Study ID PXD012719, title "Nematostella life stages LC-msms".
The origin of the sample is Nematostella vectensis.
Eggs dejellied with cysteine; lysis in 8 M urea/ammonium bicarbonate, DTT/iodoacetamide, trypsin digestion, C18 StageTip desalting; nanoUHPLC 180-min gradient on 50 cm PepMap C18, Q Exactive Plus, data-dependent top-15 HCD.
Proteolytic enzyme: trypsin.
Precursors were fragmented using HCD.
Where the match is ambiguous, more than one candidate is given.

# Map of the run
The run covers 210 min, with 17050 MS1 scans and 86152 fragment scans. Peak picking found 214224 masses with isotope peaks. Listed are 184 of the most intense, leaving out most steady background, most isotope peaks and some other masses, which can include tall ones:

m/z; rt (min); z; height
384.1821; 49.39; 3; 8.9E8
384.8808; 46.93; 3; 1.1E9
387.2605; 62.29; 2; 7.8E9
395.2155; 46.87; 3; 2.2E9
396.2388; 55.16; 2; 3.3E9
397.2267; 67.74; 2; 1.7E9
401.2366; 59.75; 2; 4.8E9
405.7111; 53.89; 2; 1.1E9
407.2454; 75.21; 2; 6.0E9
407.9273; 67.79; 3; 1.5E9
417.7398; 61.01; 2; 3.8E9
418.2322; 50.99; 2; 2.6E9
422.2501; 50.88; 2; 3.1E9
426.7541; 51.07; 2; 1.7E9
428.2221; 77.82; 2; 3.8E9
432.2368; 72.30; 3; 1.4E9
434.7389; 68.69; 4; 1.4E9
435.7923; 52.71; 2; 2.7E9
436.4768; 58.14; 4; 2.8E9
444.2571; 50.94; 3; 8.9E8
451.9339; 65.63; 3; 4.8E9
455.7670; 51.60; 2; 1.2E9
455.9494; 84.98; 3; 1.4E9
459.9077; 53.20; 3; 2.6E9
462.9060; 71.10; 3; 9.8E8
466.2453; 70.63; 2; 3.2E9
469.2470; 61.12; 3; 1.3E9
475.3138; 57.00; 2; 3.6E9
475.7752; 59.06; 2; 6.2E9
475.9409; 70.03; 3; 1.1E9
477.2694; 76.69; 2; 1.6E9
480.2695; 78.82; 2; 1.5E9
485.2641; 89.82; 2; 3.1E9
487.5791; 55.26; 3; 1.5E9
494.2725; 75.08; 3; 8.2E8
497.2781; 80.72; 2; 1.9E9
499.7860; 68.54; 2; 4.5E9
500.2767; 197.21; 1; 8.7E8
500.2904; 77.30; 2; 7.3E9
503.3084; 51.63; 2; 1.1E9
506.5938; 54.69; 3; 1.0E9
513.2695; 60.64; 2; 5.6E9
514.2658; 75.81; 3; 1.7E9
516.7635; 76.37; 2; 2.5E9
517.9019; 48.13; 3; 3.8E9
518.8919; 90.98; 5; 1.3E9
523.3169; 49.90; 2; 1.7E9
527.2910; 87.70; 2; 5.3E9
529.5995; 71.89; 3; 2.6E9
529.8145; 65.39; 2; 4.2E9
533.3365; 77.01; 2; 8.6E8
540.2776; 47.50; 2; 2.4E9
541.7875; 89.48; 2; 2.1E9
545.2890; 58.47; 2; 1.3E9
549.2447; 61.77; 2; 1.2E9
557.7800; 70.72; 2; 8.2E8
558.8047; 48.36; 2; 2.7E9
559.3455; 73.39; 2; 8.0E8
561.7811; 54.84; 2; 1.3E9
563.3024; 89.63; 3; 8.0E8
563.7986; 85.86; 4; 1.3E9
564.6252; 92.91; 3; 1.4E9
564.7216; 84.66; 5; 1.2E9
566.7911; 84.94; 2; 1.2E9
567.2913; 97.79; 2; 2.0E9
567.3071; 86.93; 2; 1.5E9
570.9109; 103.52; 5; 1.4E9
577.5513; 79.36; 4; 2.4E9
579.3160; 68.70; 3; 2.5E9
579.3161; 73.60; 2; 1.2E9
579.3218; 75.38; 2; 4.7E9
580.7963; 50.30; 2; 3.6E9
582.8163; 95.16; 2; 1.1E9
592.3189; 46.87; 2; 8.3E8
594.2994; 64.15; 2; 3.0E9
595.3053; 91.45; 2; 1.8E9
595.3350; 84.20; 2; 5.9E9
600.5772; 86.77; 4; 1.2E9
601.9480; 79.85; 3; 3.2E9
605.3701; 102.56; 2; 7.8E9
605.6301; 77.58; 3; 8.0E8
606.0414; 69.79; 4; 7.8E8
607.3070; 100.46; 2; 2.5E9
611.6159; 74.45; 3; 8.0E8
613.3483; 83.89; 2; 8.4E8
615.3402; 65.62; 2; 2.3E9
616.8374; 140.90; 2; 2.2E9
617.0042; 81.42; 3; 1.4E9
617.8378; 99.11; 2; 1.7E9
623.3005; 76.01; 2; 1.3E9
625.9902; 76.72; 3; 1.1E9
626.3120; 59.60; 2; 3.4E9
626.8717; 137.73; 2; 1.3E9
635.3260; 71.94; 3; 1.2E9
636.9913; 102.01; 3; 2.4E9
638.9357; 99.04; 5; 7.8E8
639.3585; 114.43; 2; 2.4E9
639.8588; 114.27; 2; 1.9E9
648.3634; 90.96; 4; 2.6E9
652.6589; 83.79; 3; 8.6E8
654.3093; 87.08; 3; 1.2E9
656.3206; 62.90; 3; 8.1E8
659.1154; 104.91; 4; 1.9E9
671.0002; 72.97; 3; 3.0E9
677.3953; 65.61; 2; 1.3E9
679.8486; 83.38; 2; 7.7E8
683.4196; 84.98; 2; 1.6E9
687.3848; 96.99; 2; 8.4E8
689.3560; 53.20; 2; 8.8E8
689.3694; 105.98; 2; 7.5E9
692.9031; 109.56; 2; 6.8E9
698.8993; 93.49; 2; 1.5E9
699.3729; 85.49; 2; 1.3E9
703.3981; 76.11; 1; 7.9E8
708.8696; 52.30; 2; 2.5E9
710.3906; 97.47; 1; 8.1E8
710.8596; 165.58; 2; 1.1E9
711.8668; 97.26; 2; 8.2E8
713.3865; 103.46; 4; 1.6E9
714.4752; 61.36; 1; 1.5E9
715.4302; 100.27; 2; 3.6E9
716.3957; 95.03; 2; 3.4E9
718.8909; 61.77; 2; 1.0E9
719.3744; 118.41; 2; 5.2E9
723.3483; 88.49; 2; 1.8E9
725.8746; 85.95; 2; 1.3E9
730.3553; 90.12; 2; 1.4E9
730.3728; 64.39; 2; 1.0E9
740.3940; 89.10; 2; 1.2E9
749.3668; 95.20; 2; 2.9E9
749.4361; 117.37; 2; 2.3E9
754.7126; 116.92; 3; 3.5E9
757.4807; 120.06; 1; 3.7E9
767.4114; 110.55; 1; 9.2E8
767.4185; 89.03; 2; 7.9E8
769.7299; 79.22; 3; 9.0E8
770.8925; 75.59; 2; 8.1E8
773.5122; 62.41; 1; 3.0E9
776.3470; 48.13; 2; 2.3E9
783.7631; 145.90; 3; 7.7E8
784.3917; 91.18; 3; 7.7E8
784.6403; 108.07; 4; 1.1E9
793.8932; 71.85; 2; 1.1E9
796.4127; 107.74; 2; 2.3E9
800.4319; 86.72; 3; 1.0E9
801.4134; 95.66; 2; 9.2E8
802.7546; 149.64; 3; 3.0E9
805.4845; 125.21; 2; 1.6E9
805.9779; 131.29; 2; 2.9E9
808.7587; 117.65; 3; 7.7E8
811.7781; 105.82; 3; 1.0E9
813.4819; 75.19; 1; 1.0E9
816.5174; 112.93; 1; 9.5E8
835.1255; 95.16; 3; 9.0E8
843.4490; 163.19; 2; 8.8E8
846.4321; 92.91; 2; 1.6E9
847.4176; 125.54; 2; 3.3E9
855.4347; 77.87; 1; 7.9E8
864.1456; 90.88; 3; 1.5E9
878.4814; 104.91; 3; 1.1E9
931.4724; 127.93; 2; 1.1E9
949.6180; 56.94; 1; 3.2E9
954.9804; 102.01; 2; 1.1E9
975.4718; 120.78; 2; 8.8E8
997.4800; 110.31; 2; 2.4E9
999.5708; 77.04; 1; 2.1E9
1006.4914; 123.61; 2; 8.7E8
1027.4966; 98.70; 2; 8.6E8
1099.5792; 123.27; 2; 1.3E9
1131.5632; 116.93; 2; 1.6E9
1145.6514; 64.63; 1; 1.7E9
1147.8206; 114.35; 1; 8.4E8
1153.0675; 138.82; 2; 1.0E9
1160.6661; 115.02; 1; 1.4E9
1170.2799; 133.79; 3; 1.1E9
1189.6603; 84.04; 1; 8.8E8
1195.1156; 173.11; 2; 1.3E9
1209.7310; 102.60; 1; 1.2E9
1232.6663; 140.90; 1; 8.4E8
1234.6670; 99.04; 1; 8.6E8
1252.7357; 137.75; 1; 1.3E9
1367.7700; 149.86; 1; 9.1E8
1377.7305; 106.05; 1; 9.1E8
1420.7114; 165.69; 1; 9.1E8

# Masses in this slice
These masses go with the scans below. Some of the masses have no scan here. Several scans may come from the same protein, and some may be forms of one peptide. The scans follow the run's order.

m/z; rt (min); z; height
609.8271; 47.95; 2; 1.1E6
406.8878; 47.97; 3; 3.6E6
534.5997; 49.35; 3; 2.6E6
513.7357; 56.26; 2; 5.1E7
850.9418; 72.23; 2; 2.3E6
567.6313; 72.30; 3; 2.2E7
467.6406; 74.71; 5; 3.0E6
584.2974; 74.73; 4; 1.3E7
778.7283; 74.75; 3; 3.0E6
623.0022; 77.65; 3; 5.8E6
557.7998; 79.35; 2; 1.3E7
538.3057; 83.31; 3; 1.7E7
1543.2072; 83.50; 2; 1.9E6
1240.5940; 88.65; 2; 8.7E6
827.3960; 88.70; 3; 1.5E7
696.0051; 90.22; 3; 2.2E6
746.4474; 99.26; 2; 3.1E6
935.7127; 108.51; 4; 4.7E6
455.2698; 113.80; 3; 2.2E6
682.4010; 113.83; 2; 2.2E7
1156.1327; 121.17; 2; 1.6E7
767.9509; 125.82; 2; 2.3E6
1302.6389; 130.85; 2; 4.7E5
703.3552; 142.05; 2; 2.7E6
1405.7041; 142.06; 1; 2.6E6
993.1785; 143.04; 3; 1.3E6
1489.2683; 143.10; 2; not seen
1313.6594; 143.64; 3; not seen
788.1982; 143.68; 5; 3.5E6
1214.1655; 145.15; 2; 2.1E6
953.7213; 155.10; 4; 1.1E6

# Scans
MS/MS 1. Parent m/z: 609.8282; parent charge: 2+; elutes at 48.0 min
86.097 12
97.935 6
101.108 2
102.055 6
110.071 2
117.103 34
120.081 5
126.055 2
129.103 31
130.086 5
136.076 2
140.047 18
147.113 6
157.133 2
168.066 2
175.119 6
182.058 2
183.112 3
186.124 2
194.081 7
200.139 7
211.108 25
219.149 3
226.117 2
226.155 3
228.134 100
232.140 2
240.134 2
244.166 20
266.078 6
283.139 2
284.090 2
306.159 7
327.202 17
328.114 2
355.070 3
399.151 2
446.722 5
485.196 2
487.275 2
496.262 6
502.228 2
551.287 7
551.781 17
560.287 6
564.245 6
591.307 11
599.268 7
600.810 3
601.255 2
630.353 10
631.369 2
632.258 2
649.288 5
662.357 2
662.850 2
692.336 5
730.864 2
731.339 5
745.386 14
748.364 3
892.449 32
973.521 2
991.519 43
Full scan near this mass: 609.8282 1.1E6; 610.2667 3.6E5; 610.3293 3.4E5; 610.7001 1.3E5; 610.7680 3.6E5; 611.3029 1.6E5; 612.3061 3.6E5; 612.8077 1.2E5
Likeliest peptide: VQVFDSNGKPK, probability 99%
Ions assigned:
m/z 101.11: Imm-K
m/z 120.08: Imm-F
m/z 129.10: y1-H2O
m/z 130.09: y1-NH3
m/z 147.11: y1
m/z 186.12: int. GK
m/z 200.14: a2
m/z 211.11: b2-NH3
m/z 226.16: y2-H2O
m/z 228.13: b2
m/z 244.17: y2
m/z 327.20: b3
m/z 496.26: y9²⁺
m/z 551.29: y10-H2O²⁺
m/z 551.78: y10-NH3²⁺
m/z 560.29: y10²⁺
m/z 630.35: y6
m/z 745.39: y7
m/z 892.45: y8
m/z 991.52: y9

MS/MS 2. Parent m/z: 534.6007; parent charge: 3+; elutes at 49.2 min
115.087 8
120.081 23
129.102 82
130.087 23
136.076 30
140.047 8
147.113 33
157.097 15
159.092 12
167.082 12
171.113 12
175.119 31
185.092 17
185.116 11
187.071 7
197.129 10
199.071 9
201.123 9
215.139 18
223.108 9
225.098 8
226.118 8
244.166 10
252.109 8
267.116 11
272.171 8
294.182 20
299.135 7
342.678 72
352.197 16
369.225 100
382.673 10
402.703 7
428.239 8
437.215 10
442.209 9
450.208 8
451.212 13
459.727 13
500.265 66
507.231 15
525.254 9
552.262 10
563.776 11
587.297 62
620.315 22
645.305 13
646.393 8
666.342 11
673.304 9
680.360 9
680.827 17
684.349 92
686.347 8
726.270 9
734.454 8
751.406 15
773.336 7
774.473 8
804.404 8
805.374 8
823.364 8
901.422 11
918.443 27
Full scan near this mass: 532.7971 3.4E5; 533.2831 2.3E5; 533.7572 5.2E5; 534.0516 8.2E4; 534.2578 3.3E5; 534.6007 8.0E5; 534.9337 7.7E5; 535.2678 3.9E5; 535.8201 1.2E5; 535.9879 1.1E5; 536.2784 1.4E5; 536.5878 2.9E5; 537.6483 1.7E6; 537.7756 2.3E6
Likeliest peptide: LGPQHSPSNPSMPPR, probability 99%
Ions assigned:
m/z 157.10: int. SP-CO
m/z 167.08: int. SP-H2O
m/z 171.11: b2
m/z 175.12: y1
m/z 185.09: int. SP
m/z 185.12: y3²⁺
m/z 225.10: int. HS
m/z 226.12: int. PQ
m/z 272.17: y2
m/z 299.14: int. PSN
m/z 342.68: y6²⁺
m/z 352.20: y3-NH3
m/z 369.23: y3
m/z 402.70: b8²⁺
m/z 450.21: int. PQHS
m/z 451.21: b9-NH3²⁺
m/z 459.73: b9²⁺
m/z 500.27: y4
m/z 587.30: y5
m/z 620.32: b6
m/z 666.34: y6-H2O
m/z 684.35: y6
m/z 804.40: b8
m/z 901.42: b9-NH3
m/z 918.44: b9

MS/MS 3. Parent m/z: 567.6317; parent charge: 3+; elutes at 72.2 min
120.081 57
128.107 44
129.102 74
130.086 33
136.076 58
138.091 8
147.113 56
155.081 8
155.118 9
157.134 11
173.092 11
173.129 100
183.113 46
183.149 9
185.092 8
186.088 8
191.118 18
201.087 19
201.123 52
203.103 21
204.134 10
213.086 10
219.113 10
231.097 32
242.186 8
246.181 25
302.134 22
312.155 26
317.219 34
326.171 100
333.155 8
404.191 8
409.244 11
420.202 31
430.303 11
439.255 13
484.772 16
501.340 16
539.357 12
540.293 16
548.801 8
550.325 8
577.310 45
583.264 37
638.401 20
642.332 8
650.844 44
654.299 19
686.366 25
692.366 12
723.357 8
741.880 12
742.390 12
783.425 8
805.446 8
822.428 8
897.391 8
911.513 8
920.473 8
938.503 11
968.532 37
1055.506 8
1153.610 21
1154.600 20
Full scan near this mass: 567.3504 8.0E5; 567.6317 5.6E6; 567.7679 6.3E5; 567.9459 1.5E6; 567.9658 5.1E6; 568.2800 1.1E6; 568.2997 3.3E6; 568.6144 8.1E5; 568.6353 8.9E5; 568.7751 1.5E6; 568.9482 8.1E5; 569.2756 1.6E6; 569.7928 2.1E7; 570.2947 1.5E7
Likeliest peptide: VTEAFGQGC(+57.02)LHAIAVK, probability 99%
Ions assigned:
m/z 120.08: Imm-F
m/z 129.10: y1-H2O
m/z 130.09: y1-NH3
m/z 147.11: y1
m/z 173.09: int. EA-CO
m/z 173.13: a2
m/z 183.11: b2-H2O
m/z 186.09: int. GQ
m/z 191.12: int. AF-CO
m/z 201.09: int. EA
m/z 201.12: b2
m/z 203.10: int. TE-CO
m/z 213.09: int. TE-H2O
m/z 219.11: int. AF
m/z 231.10: int. TE
m/z 246.18: y2
m/z 302.13: int. TEA
m/z 312.16: b3-H2O
m/z 317.22: y3
m/z 333.16: int. FGQ
m/z 404.19: int. AFGQ
m/z 430.30: y4
m/z 484.77: y9²⁺
m/z 501.34: y5
m/z 540.29: y10-NH3²⁺
m/z 548.80: y10²⁺
m/z 577.31: y11²⁺
m/z 638.40: y6
m/z 642.33: y12-NH3²⁺
m/z 650.84: y12²⁺
m/z 686.37: y13²⁺
m/z 741.88: y14-H2O²⁺
m/z 911.51: y8
m/z 968.53: y9
m/z 1153.61: y11

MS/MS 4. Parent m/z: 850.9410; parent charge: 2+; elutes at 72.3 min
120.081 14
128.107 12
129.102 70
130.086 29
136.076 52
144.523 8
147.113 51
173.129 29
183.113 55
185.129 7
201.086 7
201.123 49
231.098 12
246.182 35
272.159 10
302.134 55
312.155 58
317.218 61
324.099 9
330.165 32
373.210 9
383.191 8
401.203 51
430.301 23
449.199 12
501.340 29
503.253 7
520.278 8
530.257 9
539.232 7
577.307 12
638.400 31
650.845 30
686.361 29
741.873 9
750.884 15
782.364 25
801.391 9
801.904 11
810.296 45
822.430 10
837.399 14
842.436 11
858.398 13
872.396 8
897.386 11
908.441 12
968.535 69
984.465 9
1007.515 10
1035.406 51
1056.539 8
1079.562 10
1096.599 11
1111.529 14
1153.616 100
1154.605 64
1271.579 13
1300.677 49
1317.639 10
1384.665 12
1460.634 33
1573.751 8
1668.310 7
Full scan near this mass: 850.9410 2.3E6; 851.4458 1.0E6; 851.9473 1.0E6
The same neutral mass as scan 3, at another charge and at about the same time. The peaks in common include that scan's y4, y5, y6, y9, y11, y11²⁺, y12²⁺ and y13²⁺.
Likeliest peptide: VTEAFGQGC(+57.02)LHAIAVK, probability 99%
Ions assigned:
m/z 120.08: Imm-F
m/z 129.10: y1-H2O
m/z 130.09: y1-NH3
m/z 147.11: y1
m/z 173.13: a2
m/z 183.11: b2-H2O
m/z 185.13: int. AI
m/z 201.09: int. EA
m/z 201.12: b2
m/z 231.10: int. TE
m/z 246.18: y2
m/z 302.13: int. TEA
m/z 312.16: b3-H2O
m/z 317.22: y3
m/z 330.17: b3
m/z 373.21: a4
m/z 383.19: b4-H2O
m/z 401.20: b4
m/z 430.30: y4
m/z 449.20: int. TEAF
m/z 501.34: y5
m/z 530.26: b5-H2O
m/z 577.31: y11²⁺
m/z 638.40: y6
m/z 650.85: y12²⁺
m/z 686.36: y13²⁺
m/z 741.87: y14-H2O²⁺
m/z 750.88: y14²⁺
m/z 842.44: precursor-NH3²⁺
m/z 968.54: y9
m/z 1079.56: y10-NH3
m/z 1096.60: y10
m/z 1153.62: y11
m/z 1271.58: b12
m/z 1300.68: y12
m/z 1384.67: b13

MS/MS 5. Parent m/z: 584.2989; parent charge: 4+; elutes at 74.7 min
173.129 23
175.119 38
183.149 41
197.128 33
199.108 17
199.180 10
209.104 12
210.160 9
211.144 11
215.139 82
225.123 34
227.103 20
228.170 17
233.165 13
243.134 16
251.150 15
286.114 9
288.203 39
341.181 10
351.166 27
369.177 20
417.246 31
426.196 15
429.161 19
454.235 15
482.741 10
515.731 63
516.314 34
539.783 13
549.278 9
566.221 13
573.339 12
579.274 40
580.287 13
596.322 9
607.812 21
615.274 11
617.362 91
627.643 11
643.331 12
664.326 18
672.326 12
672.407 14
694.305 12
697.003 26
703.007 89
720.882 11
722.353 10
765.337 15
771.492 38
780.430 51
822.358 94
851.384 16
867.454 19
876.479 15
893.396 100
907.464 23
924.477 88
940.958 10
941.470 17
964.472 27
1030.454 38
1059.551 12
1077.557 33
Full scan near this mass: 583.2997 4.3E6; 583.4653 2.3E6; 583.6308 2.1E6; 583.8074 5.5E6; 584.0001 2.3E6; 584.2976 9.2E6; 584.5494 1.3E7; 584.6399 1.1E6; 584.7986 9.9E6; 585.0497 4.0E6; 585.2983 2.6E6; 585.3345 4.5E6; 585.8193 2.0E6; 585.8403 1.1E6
Likeliest peptide: KVPESDHTIALIHAGADMC(+57.02)LR, probability 99%
Ions assigned:
m/z 175.12: y1
m/z 210.16: b2-H2O
m/z 211.14: b2-NH3
m/z 228.17: b2
m/z 288.20: y2
m/z 429.16: int. PESD
m/z 515.73: y9²⁺
m/z 539.78: b10²⁺
m/z 566.22: int. PESDH
m/z 579.27: y4
m/z 596.32: b11²⁺
m/z 627.64: y17³⁺
m/z 694.31: y5
m/z 703.01: y19³⁺
m/z 720.88: y13²⁺
m/z 765.34: y6
m/z 822.36: y7
m/z 893.40: y8
m/z 940.96: y17²⁺
m/z 1030.45: y9

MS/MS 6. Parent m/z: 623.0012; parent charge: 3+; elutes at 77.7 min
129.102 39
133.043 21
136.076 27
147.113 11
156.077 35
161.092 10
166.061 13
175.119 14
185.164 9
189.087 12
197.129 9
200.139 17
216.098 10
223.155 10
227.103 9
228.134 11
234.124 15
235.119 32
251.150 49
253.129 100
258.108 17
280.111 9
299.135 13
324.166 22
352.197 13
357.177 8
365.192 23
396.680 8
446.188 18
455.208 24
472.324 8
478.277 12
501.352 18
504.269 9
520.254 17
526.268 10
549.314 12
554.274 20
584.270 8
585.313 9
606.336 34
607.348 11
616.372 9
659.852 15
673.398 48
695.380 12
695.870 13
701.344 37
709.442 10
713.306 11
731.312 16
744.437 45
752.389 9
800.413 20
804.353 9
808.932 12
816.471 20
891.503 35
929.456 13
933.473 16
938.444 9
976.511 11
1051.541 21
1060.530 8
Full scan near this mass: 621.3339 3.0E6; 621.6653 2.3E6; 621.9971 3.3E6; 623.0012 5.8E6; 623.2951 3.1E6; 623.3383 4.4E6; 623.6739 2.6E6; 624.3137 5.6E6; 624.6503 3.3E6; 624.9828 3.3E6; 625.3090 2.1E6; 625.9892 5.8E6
Likeliest peptide: LHNIAGPLC(+57.02)FAGDVVRK, probability 90%
Ions assigned:
m/z 129.10: y1-H2O
m/z 133.04: Imm-C(cam)
m/z 147.11: y1
m/z 223.16: a2
m/z 251.15: b2
m/z 352.20: b7²⁺
m/z 365.19: b3
m/z 478.28: b4
m/z 501.35: y4
m/z 526.27: y9²⁺
m/z 549.31: b5
m/z 585.31: y16³⁺
m/z 606.34: b6
m/z 616.37: y5
m/z 659.85: y12²⁺
m/z 673.40: y6
m/z 695.38: y13²⁺
m/z 744.44: y7
m/z 800.41: y15-NH3²⁺
m/z 808.93: y15²⁺
m/z 816.47: b8
m/z 891.50: y8
m/z 976.51: b9
m/z 1051.54: y9

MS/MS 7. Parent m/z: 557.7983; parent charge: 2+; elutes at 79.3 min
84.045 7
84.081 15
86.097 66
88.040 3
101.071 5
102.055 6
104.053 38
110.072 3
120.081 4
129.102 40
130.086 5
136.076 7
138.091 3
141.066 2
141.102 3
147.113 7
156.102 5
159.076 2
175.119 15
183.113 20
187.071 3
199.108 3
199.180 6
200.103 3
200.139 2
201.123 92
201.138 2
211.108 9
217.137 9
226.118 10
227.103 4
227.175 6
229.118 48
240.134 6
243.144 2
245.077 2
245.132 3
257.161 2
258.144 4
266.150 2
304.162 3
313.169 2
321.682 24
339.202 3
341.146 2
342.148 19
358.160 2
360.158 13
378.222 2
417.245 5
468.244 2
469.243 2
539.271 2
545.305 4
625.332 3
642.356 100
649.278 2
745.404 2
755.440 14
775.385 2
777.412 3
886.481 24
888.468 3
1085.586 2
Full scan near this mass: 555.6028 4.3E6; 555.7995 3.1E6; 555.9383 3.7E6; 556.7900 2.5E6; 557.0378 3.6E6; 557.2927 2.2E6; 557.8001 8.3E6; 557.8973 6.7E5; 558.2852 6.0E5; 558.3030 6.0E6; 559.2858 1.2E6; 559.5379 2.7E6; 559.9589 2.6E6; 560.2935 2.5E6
Likeliest peptide: EVMLPQIER, probability 99%
Ions assigned:
m/z 84.05: Imm-E-H2O
m/z 86.10: Imm-L/I
m/z 101.07: Imm-Q
m/z 102.06: a1
m/z 104.05: Imm-M
m/z 175.12: y1
m/z 201.12: a2
m/z 211.11: b2-H2O
m/z 217.14: int. ML-CO
m/z 226.12: int. PQ
m/z 229.12: b2
m/z 245.13: int. ML
m/z 304.16: y2
m/z 313.17: y5-NH3²⁺
m/z 321.68: y5²⁺
m/z 339.20: int. LPQ
m/z 342.15: b3-H2O
m/z 360.16: b3
m/z 378.22: y6²⁺
m/z 417.25: y3
m/z 468.24: int. PQIE
m/z 545.31: y4
m/z 625.33: y5-NH3
m/z 642.36: y5
m/z 755.44: y6
m/z 886.48: y7

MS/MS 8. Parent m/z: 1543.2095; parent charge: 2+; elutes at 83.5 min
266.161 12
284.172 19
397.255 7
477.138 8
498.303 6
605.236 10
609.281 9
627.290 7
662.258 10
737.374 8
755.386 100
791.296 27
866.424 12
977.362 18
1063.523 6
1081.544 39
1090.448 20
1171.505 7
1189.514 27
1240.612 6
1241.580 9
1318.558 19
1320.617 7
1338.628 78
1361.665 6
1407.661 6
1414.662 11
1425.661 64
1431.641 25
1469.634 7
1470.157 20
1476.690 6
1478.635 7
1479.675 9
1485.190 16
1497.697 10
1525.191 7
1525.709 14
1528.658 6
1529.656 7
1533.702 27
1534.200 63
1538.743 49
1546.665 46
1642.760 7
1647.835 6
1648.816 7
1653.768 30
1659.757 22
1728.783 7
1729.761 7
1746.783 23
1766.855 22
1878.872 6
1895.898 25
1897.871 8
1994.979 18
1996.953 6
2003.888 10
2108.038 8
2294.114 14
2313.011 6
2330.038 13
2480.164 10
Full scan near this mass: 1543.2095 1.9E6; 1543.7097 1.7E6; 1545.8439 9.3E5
Likeliest peptide: DC(+57.02)SGGKGEGEIVELDISPC(+57.02)PTQPC(+57.02)TLHK as its M+1 isotope, probability 99%
Ions assigned:
m/z 266.16: y2-H2O
m/z 284.17: y2
m/z 397.26: y3
m/z 477.14: b5
m/z 498.30: y4
m/z 605.24: b6
m/z 609.28: int. PC(+57.02)TLH
m/z 662.26: b7
m/z 737.37: y6-H2O
m/z 755.39: y6
m/z 791.30: b8
m/z 866.42: y7-NH3
m/z 977.36: b10
m/z 1063.52: y9-H2O
m/z 1081.54: y9
m/z 1090.45: b11
m/z 1171.51: b12-H2O
m/z 1189.51: b12
m/z 1241.58: y10
m/z 1318.56: b13
m/z 1320.62: y11-H2O
m/z 1338.63: y11
m/z 1361.67: y25²⁺
m/z 1407.66: y12-H2O
m/z 1425.66: y12
m/z 1431.64: b14
m/z 1476.69: y27-NH3²⁺
m/z 1485.19: y27²⁺
m/z 1528.66: b15-H2O
m/z 1529.66: b15-NH3
m/z 1533.70: precursor-H2O²⁺
m/z 1534.20: precursor-NH3²⁺
m/z 1538.74: y13
m/z 1546.67: b15
m/z 1653.77: y14
m/z 1659.76: b16
m/z 1728.78: b17-H2O
m/z 1729.76: b17-NH3
m/z 1746.78: b17
m/z 1766.86: y15
m/z 1878.87: y16-NH3
m/z 1895.90: y16
m/z 1994.98: y17
m/z 2003.89: b19
m/z 2108.04: y18
m/z 2294.11: y20
m/z 2313.01: b22-NH3
m/z 2330.04: b22
m/z 2480.16: y22

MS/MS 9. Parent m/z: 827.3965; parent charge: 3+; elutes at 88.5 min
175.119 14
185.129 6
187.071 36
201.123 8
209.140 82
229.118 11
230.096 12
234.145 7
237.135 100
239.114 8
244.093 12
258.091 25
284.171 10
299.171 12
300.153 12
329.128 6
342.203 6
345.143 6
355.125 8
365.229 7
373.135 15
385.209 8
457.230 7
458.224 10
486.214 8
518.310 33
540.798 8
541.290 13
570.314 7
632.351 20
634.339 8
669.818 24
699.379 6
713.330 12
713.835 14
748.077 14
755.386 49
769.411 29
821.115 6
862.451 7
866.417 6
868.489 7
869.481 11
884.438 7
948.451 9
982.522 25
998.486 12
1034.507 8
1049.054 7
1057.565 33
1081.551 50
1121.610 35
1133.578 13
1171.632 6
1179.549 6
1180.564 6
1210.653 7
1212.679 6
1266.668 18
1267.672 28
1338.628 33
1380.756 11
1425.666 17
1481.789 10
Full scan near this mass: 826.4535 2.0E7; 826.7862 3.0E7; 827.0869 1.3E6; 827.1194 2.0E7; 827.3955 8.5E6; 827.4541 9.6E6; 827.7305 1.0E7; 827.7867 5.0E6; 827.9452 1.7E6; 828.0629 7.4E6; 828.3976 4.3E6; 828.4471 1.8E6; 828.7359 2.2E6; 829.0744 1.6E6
Likeliest peptide: GEGEIVELDISPC(+57.02)PTQPC(+57.02)TLHK, probability 90%
Ions assigned:
m/z 187.07: b2
m/z 244.09: b3
m/z 284.17: y2
m/z 300.15: int. GEI
m/z 342.20: int. EIV
m/z 345.14: a4
m/z 355.13: b4-H2O
m/z 373.14: b4
m/z 457.23: int. VELD
m/z 458.22: a5
m/z 486.21: b5
m/z 669.82: y11²⁺
m/z 713.33: y12²⁺
m/z 713.84: y12²⁺ 13C
m/z 755.39: y6
m/z 866.42: y7-NH3
m/z 948.45: y16²⁺
m/z 1081.55: y9
m/z 1338.63: y11
m/z 1425.67: y12

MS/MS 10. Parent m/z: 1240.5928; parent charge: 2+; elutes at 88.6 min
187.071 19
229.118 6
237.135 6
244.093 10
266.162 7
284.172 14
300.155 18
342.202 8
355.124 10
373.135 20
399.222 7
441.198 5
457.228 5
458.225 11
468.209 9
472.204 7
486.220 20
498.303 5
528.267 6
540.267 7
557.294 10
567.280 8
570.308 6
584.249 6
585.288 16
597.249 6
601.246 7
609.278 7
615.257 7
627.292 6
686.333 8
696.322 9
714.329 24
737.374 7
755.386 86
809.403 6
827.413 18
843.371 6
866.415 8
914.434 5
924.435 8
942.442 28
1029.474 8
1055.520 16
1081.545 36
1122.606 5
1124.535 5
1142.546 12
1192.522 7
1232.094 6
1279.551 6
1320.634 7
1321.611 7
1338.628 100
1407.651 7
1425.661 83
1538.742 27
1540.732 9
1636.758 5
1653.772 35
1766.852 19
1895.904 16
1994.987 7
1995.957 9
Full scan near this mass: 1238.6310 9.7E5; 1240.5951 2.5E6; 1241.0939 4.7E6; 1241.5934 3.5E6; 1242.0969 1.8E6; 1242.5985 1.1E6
The same neutral mass as scan 9, in a different charge state and at about the same time. Shared peaks include scan 9's b3, b4, b5, y2, y6, y9, y11 and y12.
Likeliest peptide: GEGEIVELDISPC(+57.02)PTQPC(+57.02)TLHK, probability 99%
Ions assigned:
m/z 187.07: b2
m/z 229.12: int. VE
m/z 244.09: b3
m/z 266.16: y2-H2O
m/z 284.17: y2
m/z 300.16: int. GEI
m/z 342.20: int. EIV
m/z 355.12: b4-H2O
m/z 373.14: b4
m/z 399.22: int. GEIV
m/z 457.23: int. VELD
m/z 458.23: a5
m/z 468.21: b5-H2O
m/z 486.22: b5
m/z 498.30: y4
m/z 557.29: a6
m/z 567.28: b6-H2O
m/z 584.25: int. PC(+57.02)PTQ
m/z 585.29: b6
m/z 609.28: int. PC(+57.02)TLH
m/z 686.33: a7
m/z 696.32: b7-H2O
m/z 714.33: b7
m/z 737.37: y6-H2O
m/z 755.39: y6
m/z 809.40: b8-H2O
m/z 827.41: b8
m/z 866.42: y7-NH3
m/z 924.44: b9-H2O
m/z 942.44: b9
m/z 1055.52: b10
m/z 1081.55: y9
m/z 1321.61: y11-NH3
m/z 1338.63: y11
m/z 1407.65: y12-H2O
m/z 1425.66: y12
m/z 1538.74: y13
m/z 1636.76: y14-NH3
m/z 1653.77: y14
m/z 1766.85: y15
m/z 1895.90: y16

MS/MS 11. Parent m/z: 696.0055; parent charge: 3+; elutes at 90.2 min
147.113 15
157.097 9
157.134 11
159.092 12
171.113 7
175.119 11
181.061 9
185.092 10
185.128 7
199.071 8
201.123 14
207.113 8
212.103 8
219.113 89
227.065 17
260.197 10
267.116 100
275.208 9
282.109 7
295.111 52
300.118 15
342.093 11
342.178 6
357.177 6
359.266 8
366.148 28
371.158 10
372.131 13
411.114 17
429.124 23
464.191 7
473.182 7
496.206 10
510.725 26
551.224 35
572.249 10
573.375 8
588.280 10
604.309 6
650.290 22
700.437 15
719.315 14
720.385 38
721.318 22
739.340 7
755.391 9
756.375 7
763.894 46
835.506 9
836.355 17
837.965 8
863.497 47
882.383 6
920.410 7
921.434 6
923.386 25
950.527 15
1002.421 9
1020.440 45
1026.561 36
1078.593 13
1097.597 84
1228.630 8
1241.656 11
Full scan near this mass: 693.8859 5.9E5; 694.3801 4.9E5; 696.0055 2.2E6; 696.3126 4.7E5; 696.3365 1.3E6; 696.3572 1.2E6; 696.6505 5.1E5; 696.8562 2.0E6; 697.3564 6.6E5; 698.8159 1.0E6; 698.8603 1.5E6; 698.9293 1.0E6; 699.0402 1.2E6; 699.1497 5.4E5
Likeliest peptide: EDDSISPTYQDYVNALKK, probability 99%
Ions assigned:
m/z 147.11: y1
m/z 227.07: b2-H2O
m/z 275.21: y2
m/z 342.09: b3-H2O
m/z 429.12: b4-H2O
m/z 573.38: y5
m/z 720.39: y12²⁺
m/z 755.39: y13-NH3²⁺
m/z 763.89: y13²⁺
m/z 835.51: y7
m/z 950.53: y8
m/z 1078.59: y9
m/z 1241.66: y10

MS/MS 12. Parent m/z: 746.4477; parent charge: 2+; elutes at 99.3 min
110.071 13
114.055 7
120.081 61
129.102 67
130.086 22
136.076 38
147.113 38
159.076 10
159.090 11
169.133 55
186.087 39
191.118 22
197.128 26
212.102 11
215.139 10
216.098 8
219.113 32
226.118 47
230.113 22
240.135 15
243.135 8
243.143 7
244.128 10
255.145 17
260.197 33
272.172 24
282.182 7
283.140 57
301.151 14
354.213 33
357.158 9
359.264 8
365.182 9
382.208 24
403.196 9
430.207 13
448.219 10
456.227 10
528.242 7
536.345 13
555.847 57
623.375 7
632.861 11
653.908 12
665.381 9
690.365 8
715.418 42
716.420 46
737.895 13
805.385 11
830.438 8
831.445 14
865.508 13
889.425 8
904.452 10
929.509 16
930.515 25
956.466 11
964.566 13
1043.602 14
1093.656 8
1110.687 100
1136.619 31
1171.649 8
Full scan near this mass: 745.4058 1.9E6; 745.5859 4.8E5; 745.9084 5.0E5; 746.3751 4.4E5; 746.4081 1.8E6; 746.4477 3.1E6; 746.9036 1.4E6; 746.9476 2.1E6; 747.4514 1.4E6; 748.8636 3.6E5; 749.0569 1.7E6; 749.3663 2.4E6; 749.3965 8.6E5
Likeliest peptide: ANPVPALLDLVNKK, probability 90%
Ions assigned:
m/z 129.10: y1-H2O
m/z 130.09: y1-NH3
m/z 147.11: y1
m/z 186.09: b2
m/z 255.15: a3
m/z 282.18: int. PAL
m/z 283.14: b3
m/z 354.21: a4
m/z 365.18: b4-NH3
m/z 382.21: b4
m/z 555.85: y10²⁺
m/z 623.38: int. PALLDL
m/z 653.91: y12²⁺
m/z 1093.66: y10-NH3
m/z 1110.69: y10

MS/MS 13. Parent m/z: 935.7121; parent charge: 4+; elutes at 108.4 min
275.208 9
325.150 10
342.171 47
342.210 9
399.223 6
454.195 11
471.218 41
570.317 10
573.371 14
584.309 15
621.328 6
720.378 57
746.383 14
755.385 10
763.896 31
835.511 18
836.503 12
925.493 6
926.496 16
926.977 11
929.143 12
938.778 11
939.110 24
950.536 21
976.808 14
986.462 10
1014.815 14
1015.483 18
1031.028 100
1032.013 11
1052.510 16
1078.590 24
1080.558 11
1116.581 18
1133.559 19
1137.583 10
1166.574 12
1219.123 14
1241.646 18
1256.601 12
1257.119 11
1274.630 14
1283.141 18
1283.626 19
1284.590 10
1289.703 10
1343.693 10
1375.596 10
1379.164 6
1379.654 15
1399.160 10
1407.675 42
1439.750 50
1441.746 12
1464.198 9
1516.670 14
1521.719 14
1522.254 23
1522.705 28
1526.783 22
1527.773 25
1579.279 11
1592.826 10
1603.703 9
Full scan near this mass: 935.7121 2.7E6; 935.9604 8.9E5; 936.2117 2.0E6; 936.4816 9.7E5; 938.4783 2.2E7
Likeliest peptide: NQVEIIDIGGGMGVNREDDSISPTYQDYVNALKK as its M+1 isotope, probability 90%
Ions assigned:
m/z 275.21: y2
m/z 325.15: b3-NH3
m/z 342.17: b3
m/z 399.22: int. IDIG
m/z 454.20: b4-NH3
m/z 471.22: b4
m/z 573.37: y5
m/z 584.31: b5
m/z 621.33: y10²⁺
m/z 720.38: y12²⁺
m/z 755.39: y13-NH3²⁺
m/z 763.90: y13²⁺
m/z 835.51: y7
m/z 925.49: b8
m/z 926.50: b8 13C
m/z 938.78: y26³⁺
m/z 939.11: y26³⁺ 13C
m/z 950.54: y8
m/z 1014.82: y28³⁺
m/z 1052.51: y29³⁺
m/z 1078.59: y9
m/z 1241.65: y10
m/z 1256.60: y22²⁺
m/z 1379.16: y25²⁺
m/z 1379.65: y25²⁺ 13C
m/z 1399.16: y26-NH3²⁺
m/z 1407.68: y26²⁺
m/z 1439.75: y12
m/z 1464.20: y27²⁺
m/z 1521.72: y28²⁺
m/z 1526.78: y13

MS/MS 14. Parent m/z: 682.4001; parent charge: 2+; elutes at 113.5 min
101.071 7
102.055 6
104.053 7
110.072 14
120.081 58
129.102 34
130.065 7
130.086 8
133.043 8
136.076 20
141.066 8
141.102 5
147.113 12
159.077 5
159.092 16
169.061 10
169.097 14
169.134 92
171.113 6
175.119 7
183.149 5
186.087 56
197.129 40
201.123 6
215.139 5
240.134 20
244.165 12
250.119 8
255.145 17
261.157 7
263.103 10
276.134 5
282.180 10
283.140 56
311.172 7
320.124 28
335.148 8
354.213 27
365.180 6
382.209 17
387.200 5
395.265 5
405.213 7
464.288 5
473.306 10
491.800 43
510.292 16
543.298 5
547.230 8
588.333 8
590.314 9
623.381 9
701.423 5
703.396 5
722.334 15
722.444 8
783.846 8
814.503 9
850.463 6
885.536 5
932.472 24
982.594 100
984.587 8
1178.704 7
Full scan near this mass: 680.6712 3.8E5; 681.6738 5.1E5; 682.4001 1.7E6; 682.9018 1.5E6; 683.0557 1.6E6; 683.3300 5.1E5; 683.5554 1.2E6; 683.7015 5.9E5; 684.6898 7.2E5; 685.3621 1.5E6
Compared with scan 12, this peptide measures about 128.10 Da lighter. The peaks in common include scan 12's b2, b3, b4 and y1. Moved by the same mass, divided by the ion's charge: that scan's y10 to 982.59 (y9 here), y10²⁺ to 491.80 (y9²⁺ here).
Likeliest peptide: ANPVPALLDLVNK, probability 99%
Ions assigned:
m/z 129.10: y1-H2O
m/z 130.09: y1-NH3
m/z 147.11: y1
m/z 169.06: b2-NH3
m/z 186.09: b2
m/z 255.15: a3
m/z 261.16: y2
m/z 282.18: int. PAL
m/z 283.14: b3
m/z 311.17: int. NPV
m/z 354.21: a4
m/z 365.18: b4-NH3
m/z 382.21: b4
m/z 395.27: int. PALL
m/z 473.31: y4
m/z 491.80: y9²⁺
m/z 510.29: int. PALLD
m/z 588.33: y5
m/z 623.38: int. PALLDL
m/z 701.42: y6
m/z 814.50: y7
m/z 885.54: y8
m/z 982.59: y9
m/z 1178.70: y11

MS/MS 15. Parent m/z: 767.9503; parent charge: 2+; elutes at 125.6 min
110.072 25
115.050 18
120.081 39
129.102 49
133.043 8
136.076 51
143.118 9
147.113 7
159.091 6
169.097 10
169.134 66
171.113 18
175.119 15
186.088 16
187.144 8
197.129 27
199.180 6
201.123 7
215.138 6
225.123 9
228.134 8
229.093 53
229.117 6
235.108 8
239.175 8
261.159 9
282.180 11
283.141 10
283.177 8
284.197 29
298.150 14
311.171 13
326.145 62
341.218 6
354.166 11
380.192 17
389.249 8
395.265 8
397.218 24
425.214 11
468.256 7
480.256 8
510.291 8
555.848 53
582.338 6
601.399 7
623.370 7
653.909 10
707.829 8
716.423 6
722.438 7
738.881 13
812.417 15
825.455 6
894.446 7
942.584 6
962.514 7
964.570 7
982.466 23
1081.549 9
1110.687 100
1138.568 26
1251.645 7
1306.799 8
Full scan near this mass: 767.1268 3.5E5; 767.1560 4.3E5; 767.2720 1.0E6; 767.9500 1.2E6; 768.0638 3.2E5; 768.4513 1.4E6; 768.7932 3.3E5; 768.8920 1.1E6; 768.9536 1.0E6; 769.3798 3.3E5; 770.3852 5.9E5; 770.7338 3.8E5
Relative to scan 12, this peptide measures about 43.01 Da heavier. Recurring here: scan 12's y1, y10, y10²⁺ and y12²⁺. Moved by the same mass: that scan's b2 to 229.09, b3 to 326.15, b4 to 425.21.
Likeliest peptide: (+43.01)-ANPVPALLDLVNKK, probability 85%
Ions assigned:
m/z 115.05: b1
m/z 129.10: y1-H2O
m/z 147.11: y1
m/z 229.09: b2
m/z 282.18: int. PAL
m/z 298.15: a3
m/z 311.17: int. NPV
m/z 326.15: b3
m/z 389.25: y3
m/z 395.27: int. PALL
m/z 397.22: a4
m/z 425.21: b4
m/z 510.29: int. PALLD
m/z 555.85: y10²⁺
m/z 601.40: y5
m/z 623.37: int. PALLDL
m/z 653.91: y12²⁺
m/z 716.42: y6
m/z 942.58: y8
m/z 1110.69: y10
m/z 1306.80: y12

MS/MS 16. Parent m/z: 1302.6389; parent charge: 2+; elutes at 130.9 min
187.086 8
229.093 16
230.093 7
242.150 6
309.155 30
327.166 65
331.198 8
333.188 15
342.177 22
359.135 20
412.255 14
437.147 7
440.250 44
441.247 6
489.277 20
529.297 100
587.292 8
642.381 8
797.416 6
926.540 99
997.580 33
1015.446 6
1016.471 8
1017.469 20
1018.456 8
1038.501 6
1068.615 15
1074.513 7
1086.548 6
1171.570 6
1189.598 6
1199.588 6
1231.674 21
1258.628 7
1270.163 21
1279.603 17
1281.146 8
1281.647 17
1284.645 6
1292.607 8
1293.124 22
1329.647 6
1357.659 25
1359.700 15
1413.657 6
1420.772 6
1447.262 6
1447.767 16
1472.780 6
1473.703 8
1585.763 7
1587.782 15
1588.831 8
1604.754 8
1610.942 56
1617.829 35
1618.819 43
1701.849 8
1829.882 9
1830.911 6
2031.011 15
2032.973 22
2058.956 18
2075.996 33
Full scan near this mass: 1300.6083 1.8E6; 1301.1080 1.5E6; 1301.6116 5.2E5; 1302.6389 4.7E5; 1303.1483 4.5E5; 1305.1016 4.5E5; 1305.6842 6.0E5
Likeliest peptide: (+43.01)-WEIQDNKNKDVLC(+57.02)FEIPTQIA, probability 40%
Ions assigned:
m/z 230.09: b1
m/z 331.20: y3
m/z 359.14: b2
m/z 529.30: y5
m/z 642.38: y6
m/z 1038.50: b16²⁺
m/z 1199.59: b9
m/z 1413.66: b11
m/z 2058.96: b16-NH3
m/z 2076.00: b16

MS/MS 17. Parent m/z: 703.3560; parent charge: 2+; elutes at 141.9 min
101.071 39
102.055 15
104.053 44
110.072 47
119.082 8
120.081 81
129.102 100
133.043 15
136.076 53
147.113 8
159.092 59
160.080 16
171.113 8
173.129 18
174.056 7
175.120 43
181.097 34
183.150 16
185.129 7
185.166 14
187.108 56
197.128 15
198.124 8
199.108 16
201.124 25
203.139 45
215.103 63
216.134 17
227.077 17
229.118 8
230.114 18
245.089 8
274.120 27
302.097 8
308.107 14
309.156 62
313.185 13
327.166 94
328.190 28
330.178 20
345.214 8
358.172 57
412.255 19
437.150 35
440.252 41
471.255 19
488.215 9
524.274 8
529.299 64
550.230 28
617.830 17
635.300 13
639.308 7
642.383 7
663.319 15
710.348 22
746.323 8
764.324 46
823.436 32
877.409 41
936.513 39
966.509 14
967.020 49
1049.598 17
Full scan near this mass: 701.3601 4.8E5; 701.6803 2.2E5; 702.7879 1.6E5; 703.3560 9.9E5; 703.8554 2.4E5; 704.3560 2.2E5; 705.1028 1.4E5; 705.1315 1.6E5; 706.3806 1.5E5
Likeliest peptide: DVLC(+57.02)FEIPTQIA, probability 99%
Ions assigned:
m/z 101.07: Imm-Q
m/z 102.06: Imm-E
m/z 120.08: Imm-F
m/z 133.04: Imm-C(cam)
m/z 185.13: y2-H2O
m/z 187.11: a2
m/z 203.14: y2
m/z 215.10: b2
m/z 309.16: int. PTQ-H2O
m/z 327.17: int. PTQ
m/z 328.19: b3
m/z 437.15: int. C(+57.02)FE
m/z 440.25: int. IPTQ
m/z 488.22: b4
m/z 529.30: y5
m/z 550.23: int. LC(+57.02)FE
m/z 642.38: y6
m/z 746.32: b6-H2O
m/z 764.32: b6
m/z 877.41: b7

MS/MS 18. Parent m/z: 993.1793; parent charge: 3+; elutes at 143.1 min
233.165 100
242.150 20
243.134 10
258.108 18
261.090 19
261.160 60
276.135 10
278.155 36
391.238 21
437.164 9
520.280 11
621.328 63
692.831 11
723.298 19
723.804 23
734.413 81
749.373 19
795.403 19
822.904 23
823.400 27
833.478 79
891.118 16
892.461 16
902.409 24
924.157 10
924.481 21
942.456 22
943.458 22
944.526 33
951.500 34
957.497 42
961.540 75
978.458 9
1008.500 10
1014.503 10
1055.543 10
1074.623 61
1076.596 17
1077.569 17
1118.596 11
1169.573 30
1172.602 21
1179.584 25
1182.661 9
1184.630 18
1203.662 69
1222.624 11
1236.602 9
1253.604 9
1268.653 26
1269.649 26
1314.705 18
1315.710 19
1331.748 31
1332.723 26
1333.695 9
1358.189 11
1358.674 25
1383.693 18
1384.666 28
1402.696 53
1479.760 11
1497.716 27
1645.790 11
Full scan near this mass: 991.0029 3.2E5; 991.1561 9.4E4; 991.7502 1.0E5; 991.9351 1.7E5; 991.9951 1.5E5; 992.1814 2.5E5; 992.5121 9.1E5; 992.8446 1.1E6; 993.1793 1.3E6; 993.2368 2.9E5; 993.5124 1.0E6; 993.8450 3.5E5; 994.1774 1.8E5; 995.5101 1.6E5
Likeliest peptide: FLMEQGVHLNVDNFQELQVITELMK as its M+2 isotope, probability 95%
Ions assigned:
m/z 233.17: a2
m/z 242.15: int. LQ
m/z 243.13: int. EL
m/z 258.11: int. EQ
m/z 261.09: int. ME
m/z 261.16: b2
m/z 276.14: int. FQ
m/z 278.16: y2
m/z 391.24: y3
m/z 520.28: y4
m/z 621.33: y5
m/z 734.41: y6
m/z 749.37: b13²⁺
m/z 822.90: b14²⁺
m/z 823.40: b14²⁺ 13C
m/z 833.48: y7
m/z 942.46: b8
m/z 943.46: b8 13C
m/z 944.53: y8-NH3
m/z 961.54: y8
m/z 1055.54: b9
m/z 1074.62: y9
m/z 1077.57: y18-NH3²⁺
m/z 1169.57: b10
m/z 1203.66: y10
m/z 1268.65: b11
m/z 1269.65: b11 13C
m/z 1314.71: y11-NH3
m/z 1315.71: y11-NH3 13C
m/z 1331.75: y11
m/z 1358.19: y23²⁺
m/z 1383.69: b12
m/z 1497.72: b13

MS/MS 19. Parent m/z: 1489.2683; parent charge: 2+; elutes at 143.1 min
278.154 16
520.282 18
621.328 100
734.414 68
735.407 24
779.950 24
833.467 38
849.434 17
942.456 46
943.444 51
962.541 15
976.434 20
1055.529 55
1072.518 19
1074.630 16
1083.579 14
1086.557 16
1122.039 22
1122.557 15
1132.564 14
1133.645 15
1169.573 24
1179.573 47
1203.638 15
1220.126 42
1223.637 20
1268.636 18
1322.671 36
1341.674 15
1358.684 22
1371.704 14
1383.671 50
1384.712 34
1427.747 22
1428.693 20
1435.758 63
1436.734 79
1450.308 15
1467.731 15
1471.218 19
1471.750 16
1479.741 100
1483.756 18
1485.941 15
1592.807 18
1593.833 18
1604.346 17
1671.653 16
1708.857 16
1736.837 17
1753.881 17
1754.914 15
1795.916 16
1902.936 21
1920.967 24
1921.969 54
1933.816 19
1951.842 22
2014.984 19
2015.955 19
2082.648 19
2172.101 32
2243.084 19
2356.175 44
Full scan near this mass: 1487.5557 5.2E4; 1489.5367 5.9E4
Likeliest peptide: FLMEQGVHLNVDNFQ(+0.98)ELQVITELMK as its M+1 isotope, probability 60%; or FLMEQGVHLNVDN(+0.98)FQELQVITELMK as its M+1 isotope, probability 25%
Ions assigned for the leading candidate:
m/z 278.15: y2
m/z 520.28: y4
m/z 621.33: y5
m/z 734.41: y6
m/z 833.47: y7
m/z 942.46: b8
m/z 1055.53: b9
m/z 1072.52: b18²⁺
m/z 1074.63: y9
m/z 1086.56: y18²⁺
m/z 1122.04: b19²⁺
m/z 1169.57: b10
m/z 1220.13: b21-H2O²⁺
m/z 1268.64: b11
m/z 1341.67: b23-NH3²⁺
m/z 1358.68: y23²⁺
m/z 1383.67: b12
m/z 1479.74: precursor-H2O²⁺
m/z 1593.83: y13
m/z 1708.86: y14
m/z 1921.97: y16
m/z 2015.96: b17
m/z 2172.10: y18
m/z 2243.08: b19
m/z 2356.18: b20

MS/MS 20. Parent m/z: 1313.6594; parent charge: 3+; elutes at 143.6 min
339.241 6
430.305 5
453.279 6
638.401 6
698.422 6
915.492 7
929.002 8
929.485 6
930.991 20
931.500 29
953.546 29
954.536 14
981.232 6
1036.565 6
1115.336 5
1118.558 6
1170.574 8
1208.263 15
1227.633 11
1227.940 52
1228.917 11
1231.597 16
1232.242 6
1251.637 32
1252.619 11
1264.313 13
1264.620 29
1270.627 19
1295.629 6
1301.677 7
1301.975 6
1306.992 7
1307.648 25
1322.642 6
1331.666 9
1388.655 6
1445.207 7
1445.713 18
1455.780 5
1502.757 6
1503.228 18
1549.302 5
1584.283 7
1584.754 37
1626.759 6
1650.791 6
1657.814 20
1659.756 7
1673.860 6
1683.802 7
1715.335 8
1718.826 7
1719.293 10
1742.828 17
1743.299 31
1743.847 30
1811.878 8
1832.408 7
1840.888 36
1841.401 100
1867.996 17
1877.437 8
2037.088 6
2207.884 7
Likeliest peptide: KQPVGLFYDLDEFEANVDRVTEAFGQ(+0.98)GC(+57.02)LHAIAVK as its M+1 isotope, probability 70%; or KQPVGLFYDLDEFEAN(+0.98)VDRVTEAFGQGC(+57.02)LHAIAVK as its M+1 isotope, probability 15%; or KQPVGLFYDLDEFEANVDRVTEAFGQGC(+57.02)LHAIAVK as its M+2 isotope, probability 5%
Ions assigned for the leading candidate:
m/z 430.31: y4
m/z 453.28: b4
m/z 638.40: y6
m/z 929.49: y17²⁺
m/z 1227.94: y33³⁺
m/z 1270.63: y34³⁺
m/z 1301.68: y12
m/z 1307.65: precursor-NH3³⁺
m/z 1322.64: y24-H2O²⁺
m/z 1331.67: y24²⁺
m/z 1388.66: b12-NH3
m/z 1445.71: y26²⁺
m/z 1503.23: y27²⁺
m/z 1584.75: y28²⁺
m/z 1650.79: b29²⁺
m/z 1719.29: b30²⁺
m/z 1832.41: y33-H2O²⁺
m/z 1841.40: y33²⁺

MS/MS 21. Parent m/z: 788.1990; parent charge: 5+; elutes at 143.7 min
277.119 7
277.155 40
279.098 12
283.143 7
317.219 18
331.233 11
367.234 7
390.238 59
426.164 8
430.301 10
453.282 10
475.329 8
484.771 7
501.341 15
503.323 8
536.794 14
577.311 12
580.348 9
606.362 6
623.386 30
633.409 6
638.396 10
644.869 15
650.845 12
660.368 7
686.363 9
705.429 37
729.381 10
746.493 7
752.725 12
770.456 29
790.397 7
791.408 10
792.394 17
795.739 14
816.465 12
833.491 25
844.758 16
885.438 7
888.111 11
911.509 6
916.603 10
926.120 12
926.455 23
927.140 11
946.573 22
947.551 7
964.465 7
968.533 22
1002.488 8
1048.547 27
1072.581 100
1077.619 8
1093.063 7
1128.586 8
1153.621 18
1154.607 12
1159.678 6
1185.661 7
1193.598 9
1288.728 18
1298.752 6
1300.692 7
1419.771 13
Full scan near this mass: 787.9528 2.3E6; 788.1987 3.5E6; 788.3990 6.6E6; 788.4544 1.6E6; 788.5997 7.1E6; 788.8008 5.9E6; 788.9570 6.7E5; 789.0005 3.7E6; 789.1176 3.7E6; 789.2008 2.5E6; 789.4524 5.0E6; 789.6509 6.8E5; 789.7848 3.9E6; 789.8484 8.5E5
Against scan 3, the neutral mass is about 2236.09 Da heavier. Recurring here: scan 3's y6, y8, y9, y9²⁺, y11, y11²⁺, y12²⁺ and y13²⁺.
Likeliest peptide: KQPVGLFYDLDEFEANVDRVTEAFGQGC(+57.02)LHAIAVK, probability 99%
Ions assigned:
m/z 317.22: y3
m/z 367.23: int. PVGL
m/z 426.16: int. FYD
m/z 430.30: y4
m/z 453.28: b4
m/z 484.77: y9²⁺
m/z 501.34: y5
m/z 577.31: y11²⁺
m/z 606.36: b6-NH3
m/z 623.39: b6
m/z 638.40: y6
m/z 650.85: y12²⁺
m/z 686.36: y13²⁺
m/z 752.73: y21³⁺
m/z 770.46: b7
m/z 792.39: y15-H2O²⁺
m/z 795.74: y22³⁺
m/z 844.76: y23³⁺
m/z 911.51: y8
m/z 926.12: y25³⁺
m/z 926.46: y25³⁺ 13C
m/z 968.53: y9
m/z 1048.55: b9
m/z 1093.06: y20²⁺
m/z 1128.59: y21²⁺
m/z 1153.62: y11
m/z 1300.69: y12
Likely also present: VIGLHILGLGADEMLQGFAVAIK/3 at m/z 789.12, with y3 331.23, b6 633.41, y7 705.43, b7 746.49, y8 833.49, b9 916.60, y9 946.57, y10 1077.62, b12 1159.68, b13 1288.73, b14 1419.77

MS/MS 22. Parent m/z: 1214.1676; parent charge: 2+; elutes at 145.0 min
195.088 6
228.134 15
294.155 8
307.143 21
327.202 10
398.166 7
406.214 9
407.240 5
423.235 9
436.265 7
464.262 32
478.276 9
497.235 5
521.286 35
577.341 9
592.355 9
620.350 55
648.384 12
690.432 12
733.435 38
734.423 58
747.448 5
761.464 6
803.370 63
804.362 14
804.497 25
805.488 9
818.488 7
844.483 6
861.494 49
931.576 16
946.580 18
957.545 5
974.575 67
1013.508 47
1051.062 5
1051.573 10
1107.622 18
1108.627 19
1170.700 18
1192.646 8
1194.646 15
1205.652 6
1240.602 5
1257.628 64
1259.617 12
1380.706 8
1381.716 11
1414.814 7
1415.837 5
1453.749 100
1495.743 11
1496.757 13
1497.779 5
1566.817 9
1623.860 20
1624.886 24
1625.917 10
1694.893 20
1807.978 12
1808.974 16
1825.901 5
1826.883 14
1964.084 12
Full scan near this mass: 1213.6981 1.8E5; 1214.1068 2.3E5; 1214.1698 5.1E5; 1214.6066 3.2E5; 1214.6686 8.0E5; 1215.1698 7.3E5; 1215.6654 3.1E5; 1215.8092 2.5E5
Likeliest peptide: (+43.01)-AIVHGVIAGIPVPFPLPNADVC(+57.02)K, probability 80%
Ions assigned:
m/z 195.09: int. HG
m/z 228.13: b2
m/z 294.16: int. VHG
m/z 307.14: y2
m/z 327.20: b3
m/z 398.17: int. PNAD
m/z 406.21: y3
m/z 407.24: int. IVHG
m/z 436.27: a4
m/z 464.26: b4
m/z 497.24: int. PNADV
m/z 521.29: b5
m/z 592.36: a6
m/z 620.35: b6
m/z 733.44: b7
m/z 803.37: y7
m/z 861.49: b9
m/z 946.58: a10
m/z 974.58: b10
m/z 1013.51: y9
m/z 1051.06: y20²⁺
m/z 1170.70: b12
m/z 1205.65: precursor-NH3²⁺
m/z 1240.60: y11-NH3
m/z 1257.63: y11
m/z 1414.81: b14
m/z 1453.75: y13
m/z 1623.86: y15
m/z 1694.89: y16
m/z 1807.98: y17
m/z 1808.97: y17 13C

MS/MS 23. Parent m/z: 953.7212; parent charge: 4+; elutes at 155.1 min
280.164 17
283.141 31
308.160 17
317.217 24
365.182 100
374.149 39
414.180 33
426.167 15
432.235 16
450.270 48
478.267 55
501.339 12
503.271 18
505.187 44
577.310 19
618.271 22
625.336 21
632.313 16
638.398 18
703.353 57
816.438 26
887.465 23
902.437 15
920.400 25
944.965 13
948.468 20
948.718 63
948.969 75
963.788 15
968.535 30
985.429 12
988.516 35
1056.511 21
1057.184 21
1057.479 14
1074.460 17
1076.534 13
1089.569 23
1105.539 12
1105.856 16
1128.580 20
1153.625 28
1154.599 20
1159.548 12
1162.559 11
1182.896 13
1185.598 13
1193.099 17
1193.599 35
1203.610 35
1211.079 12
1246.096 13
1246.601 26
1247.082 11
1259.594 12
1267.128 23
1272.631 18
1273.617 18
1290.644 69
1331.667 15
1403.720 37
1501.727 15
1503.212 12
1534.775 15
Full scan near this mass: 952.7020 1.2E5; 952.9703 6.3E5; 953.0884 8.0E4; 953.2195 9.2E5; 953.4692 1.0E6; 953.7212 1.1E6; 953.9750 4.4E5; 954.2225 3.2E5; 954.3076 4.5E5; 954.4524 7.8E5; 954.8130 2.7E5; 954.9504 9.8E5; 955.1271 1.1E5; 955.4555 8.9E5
Likeliest peptide: QPVGLFYDLDEFEANVDRVTEAFGQGC(+57.02)LHAIAVK as its M+3 isotope, probability 45%; or QPVGLFYDLDEFEAN(+0.98)VDRVTEAFGQGC(+57.02)LHAIAVK as its M+2 isotope, probability 35%; or QPVGLFYDLDEFEANVDRVTEAFGQ(+0.98)GC(+57.02)LHAIAVK as its M+2 isotope, probability 5%
Ions assigned for the leading candidate:
m/z 308.16: b3-NH3
m/z 317.22: y3
m/z 365.18: b4-NH3
m/z 426.17: int. FYD
m/z 478.27: b5-NH3
m/z 501.34: y5
m/z 577.31: y11²⁺
m/z 625.34: b6-NH3
m/z 638.40: y6
m/z 902.44: b8-H2O
m/z 948.47: precursor-H2O⁴⁺
m/z 948.72: precursor-NH3⁴⁺
m/z 948.97: precursor-NH3⁴⁺ 13C
m/z 968.54: y9
m/z 1056.51: y28³⁺
m/z 1105.54: y29³⁺
m/z 1128.58: y21²⁺
m/z 1153.63: y11
m/z 1193.10: y22²⁺
m/z 1193.60: y22²⁺ 13C
m/z 1246.10: b22-H2O²⁺
m/z 1246.60: b22-H2O²⁺ 13C
m/z 1259.59: b11-H2O

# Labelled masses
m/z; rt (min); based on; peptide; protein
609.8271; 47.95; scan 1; VQVFDSNGKPK; Orn/DAP/Arg decarboxylase 2 N-terminal domain-containing protein (A7SHW6)
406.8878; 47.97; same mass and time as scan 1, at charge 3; VQVFDSNGKPK; Orn/DAP/Arg decarboxylase 2 N-terminal domain-containing protein (A7SHW6)
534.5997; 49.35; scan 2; LGPQHSPSNPSMPPR; Ras-related protein Rab-2 (A7SHU3)
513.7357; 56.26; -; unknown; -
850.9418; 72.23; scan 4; VTEAFGQGC(+57.02)LHAIAVK; Orn/DAP/Arg decarboxylase 2 N-terminal domain-containing protein (A7SHW6)
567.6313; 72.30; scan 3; VTEAFGQGC(+57.02)LHAIAVK; Orn/DAP/Arg decarboxylase 2 N-terminal domain-containing protein (A7SHW6)
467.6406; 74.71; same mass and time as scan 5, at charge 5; KVPESDHTIALIHAGADMC(+57.02)LR; Orn/DAP/Arg decarboxylase 2 N-terminal domain-containing protein (A7SHW6)
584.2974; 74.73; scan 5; KVPESDHTIALIHAGADMC(+57.02)LR; Orn/DAP/Arg decarboxylase 2 N-terminal domain-containing protein (A7SHW6)
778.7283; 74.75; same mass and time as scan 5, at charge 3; KVPESDHTIALIHAGADMC(+57.02)LR; Orn/DAP/Arg decarboxylase 2 N-terminal domain-containing protein (A7SHW6)
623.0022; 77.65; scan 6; LHNIAGPLC(+57.02)FAGDVVRK; Orn/DAP/Arg decarboxylase 2 N-terminal domain-containing protein (A7SHW6)
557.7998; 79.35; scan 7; EVMLPQIER; Orn/DAP/Arg decarboxylase 2 N-terminal domain-containing protein (A7SHW6)
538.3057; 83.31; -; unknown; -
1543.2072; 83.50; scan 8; DC(+57.02)SGGKGEGEIVELDISPC(+57.02)PTQPC(+57.02)TLHK as its M+1 isotope; npc2-1
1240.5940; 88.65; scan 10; GEGEIVELDISPC(+57.02)PTQPC(+57.02)TLHK; npc2-1
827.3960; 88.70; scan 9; GEGEIVELDISPC(+57.02)PTQPC(+57.02)TLHK; npc2-1
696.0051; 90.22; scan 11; EDDSISPTYQDYVNALKK; Orn/DAP/Arg decarboxylase 2 N-terminal domain-containing protein (A7SHW6)
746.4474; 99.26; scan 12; ANPVPALLDLVNKK; Orn/DAP/Arg decarboxylase 2 N-terminal domain-containing protein (A7SHW6)
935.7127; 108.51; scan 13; NQVEIIDIGGGMGVNREDDSISPTYQDYVNALKK as its M+1 isotope; Orn/DAP/Arg decarboxylase 2 N-terminal domain-containing protein (A7SHW6)
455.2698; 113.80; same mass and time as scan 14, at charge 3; ANPVPALLDLVNK; Orn/DAP/Arg decarboxylase 2 N-terminal domain-containing protein (A7SHW6)
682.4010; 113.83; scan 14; ANPVPALLDLVNK; Orn/DAP/Arg decarboxylase 2 N-terminal domain-containing protein (A7SHW6)
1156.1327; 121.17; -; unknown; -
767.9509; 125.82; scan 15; (+43.01)-ANPVPALLDLVNKK; Orn/DAP/Arg decarboxylase 2 N-terminal domain-containing protein (A7SHW6)
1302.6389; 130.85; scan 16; (+43.01)-WEIQDNKNKDVLC(+57.02)FEIPTQIA (only a guess); npc2-1, if the peptide is right
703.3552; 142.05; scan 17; DVLC(+57.02)FEIPTQIA; npc2-1
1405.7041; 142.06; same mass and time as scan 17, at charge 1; DVLC(+57.02)FEIPTQIA; npc2-1
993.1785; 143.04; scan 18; FLMEQGVHLNVDNFQELQVITELMK as its M+2 isotope; Orn/DAP/Arg decarboxylase 2 N-terminal domain-containing protein (A7SHW6)
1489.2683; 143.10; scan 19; FLMEQGVHLNVDNFQ(+0.98)ELQVITELMK as its M+1 isotope (uncertain); Orn/DAP/Arg decarboxylase 2 N-terminal domain-containing protein (A7SHW6)
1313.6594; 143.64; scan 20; KQPVGLFYDLDEFEANVDRVTEAFGQ(+0.98)GC(+57.02)LHAIAVK as its M+1 isotope (uncertain); Orn/DAP/Arg decarboxylase 2 N-terminal domain-containing protein (A7SHW6)
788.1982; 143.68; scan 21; KQPVGLFYDLDEFEANVDRVTEAFGQGC(+57.02)LHAIAVK; Orn/DAP/Arg decarboxylase 2 N-terminal domain-containing protein (A7SHW6)
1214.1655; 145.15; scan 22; (+43.01)-AIVHGVIAGIPVPFPLPNADVC(+57.02)K (uncertain); npc2-1, if the peptide is right
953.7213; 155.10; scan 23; QPVGLFYDLDEFEANVDRVTEAFGQGC(+57.02)LHAIAVK as its M+3 isotope (uncertain); Orn/DAP/Arg decarboxylase 2 N-terminal domain-containing protein (A7SHW6)

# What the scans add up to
- Scans 1, 3, 4, 5, 6, 7, 11, 12, 13, 14, 15, 18, 19, 20, 21 and 23: 12 peptides of Orn/DAP/Arg decarboxylase 2 N-terminal domain-containing protein (NEMVEDRAFT_v1g237274, A7SHW6). These scans cover residues 32-80, 119-143, 237-270, 309-329, 343-353 and 359-384 of its 446 residues.
- Scans 8, 9, 10 and 17: 3 peptides of Niemann-Pick type C2 sterol transporter 1 (npc2-1, A0A977T6V9). These scans cover residues 26-53 and 140-151 of its 151 residues. Scans 16 and 22 may belong here too.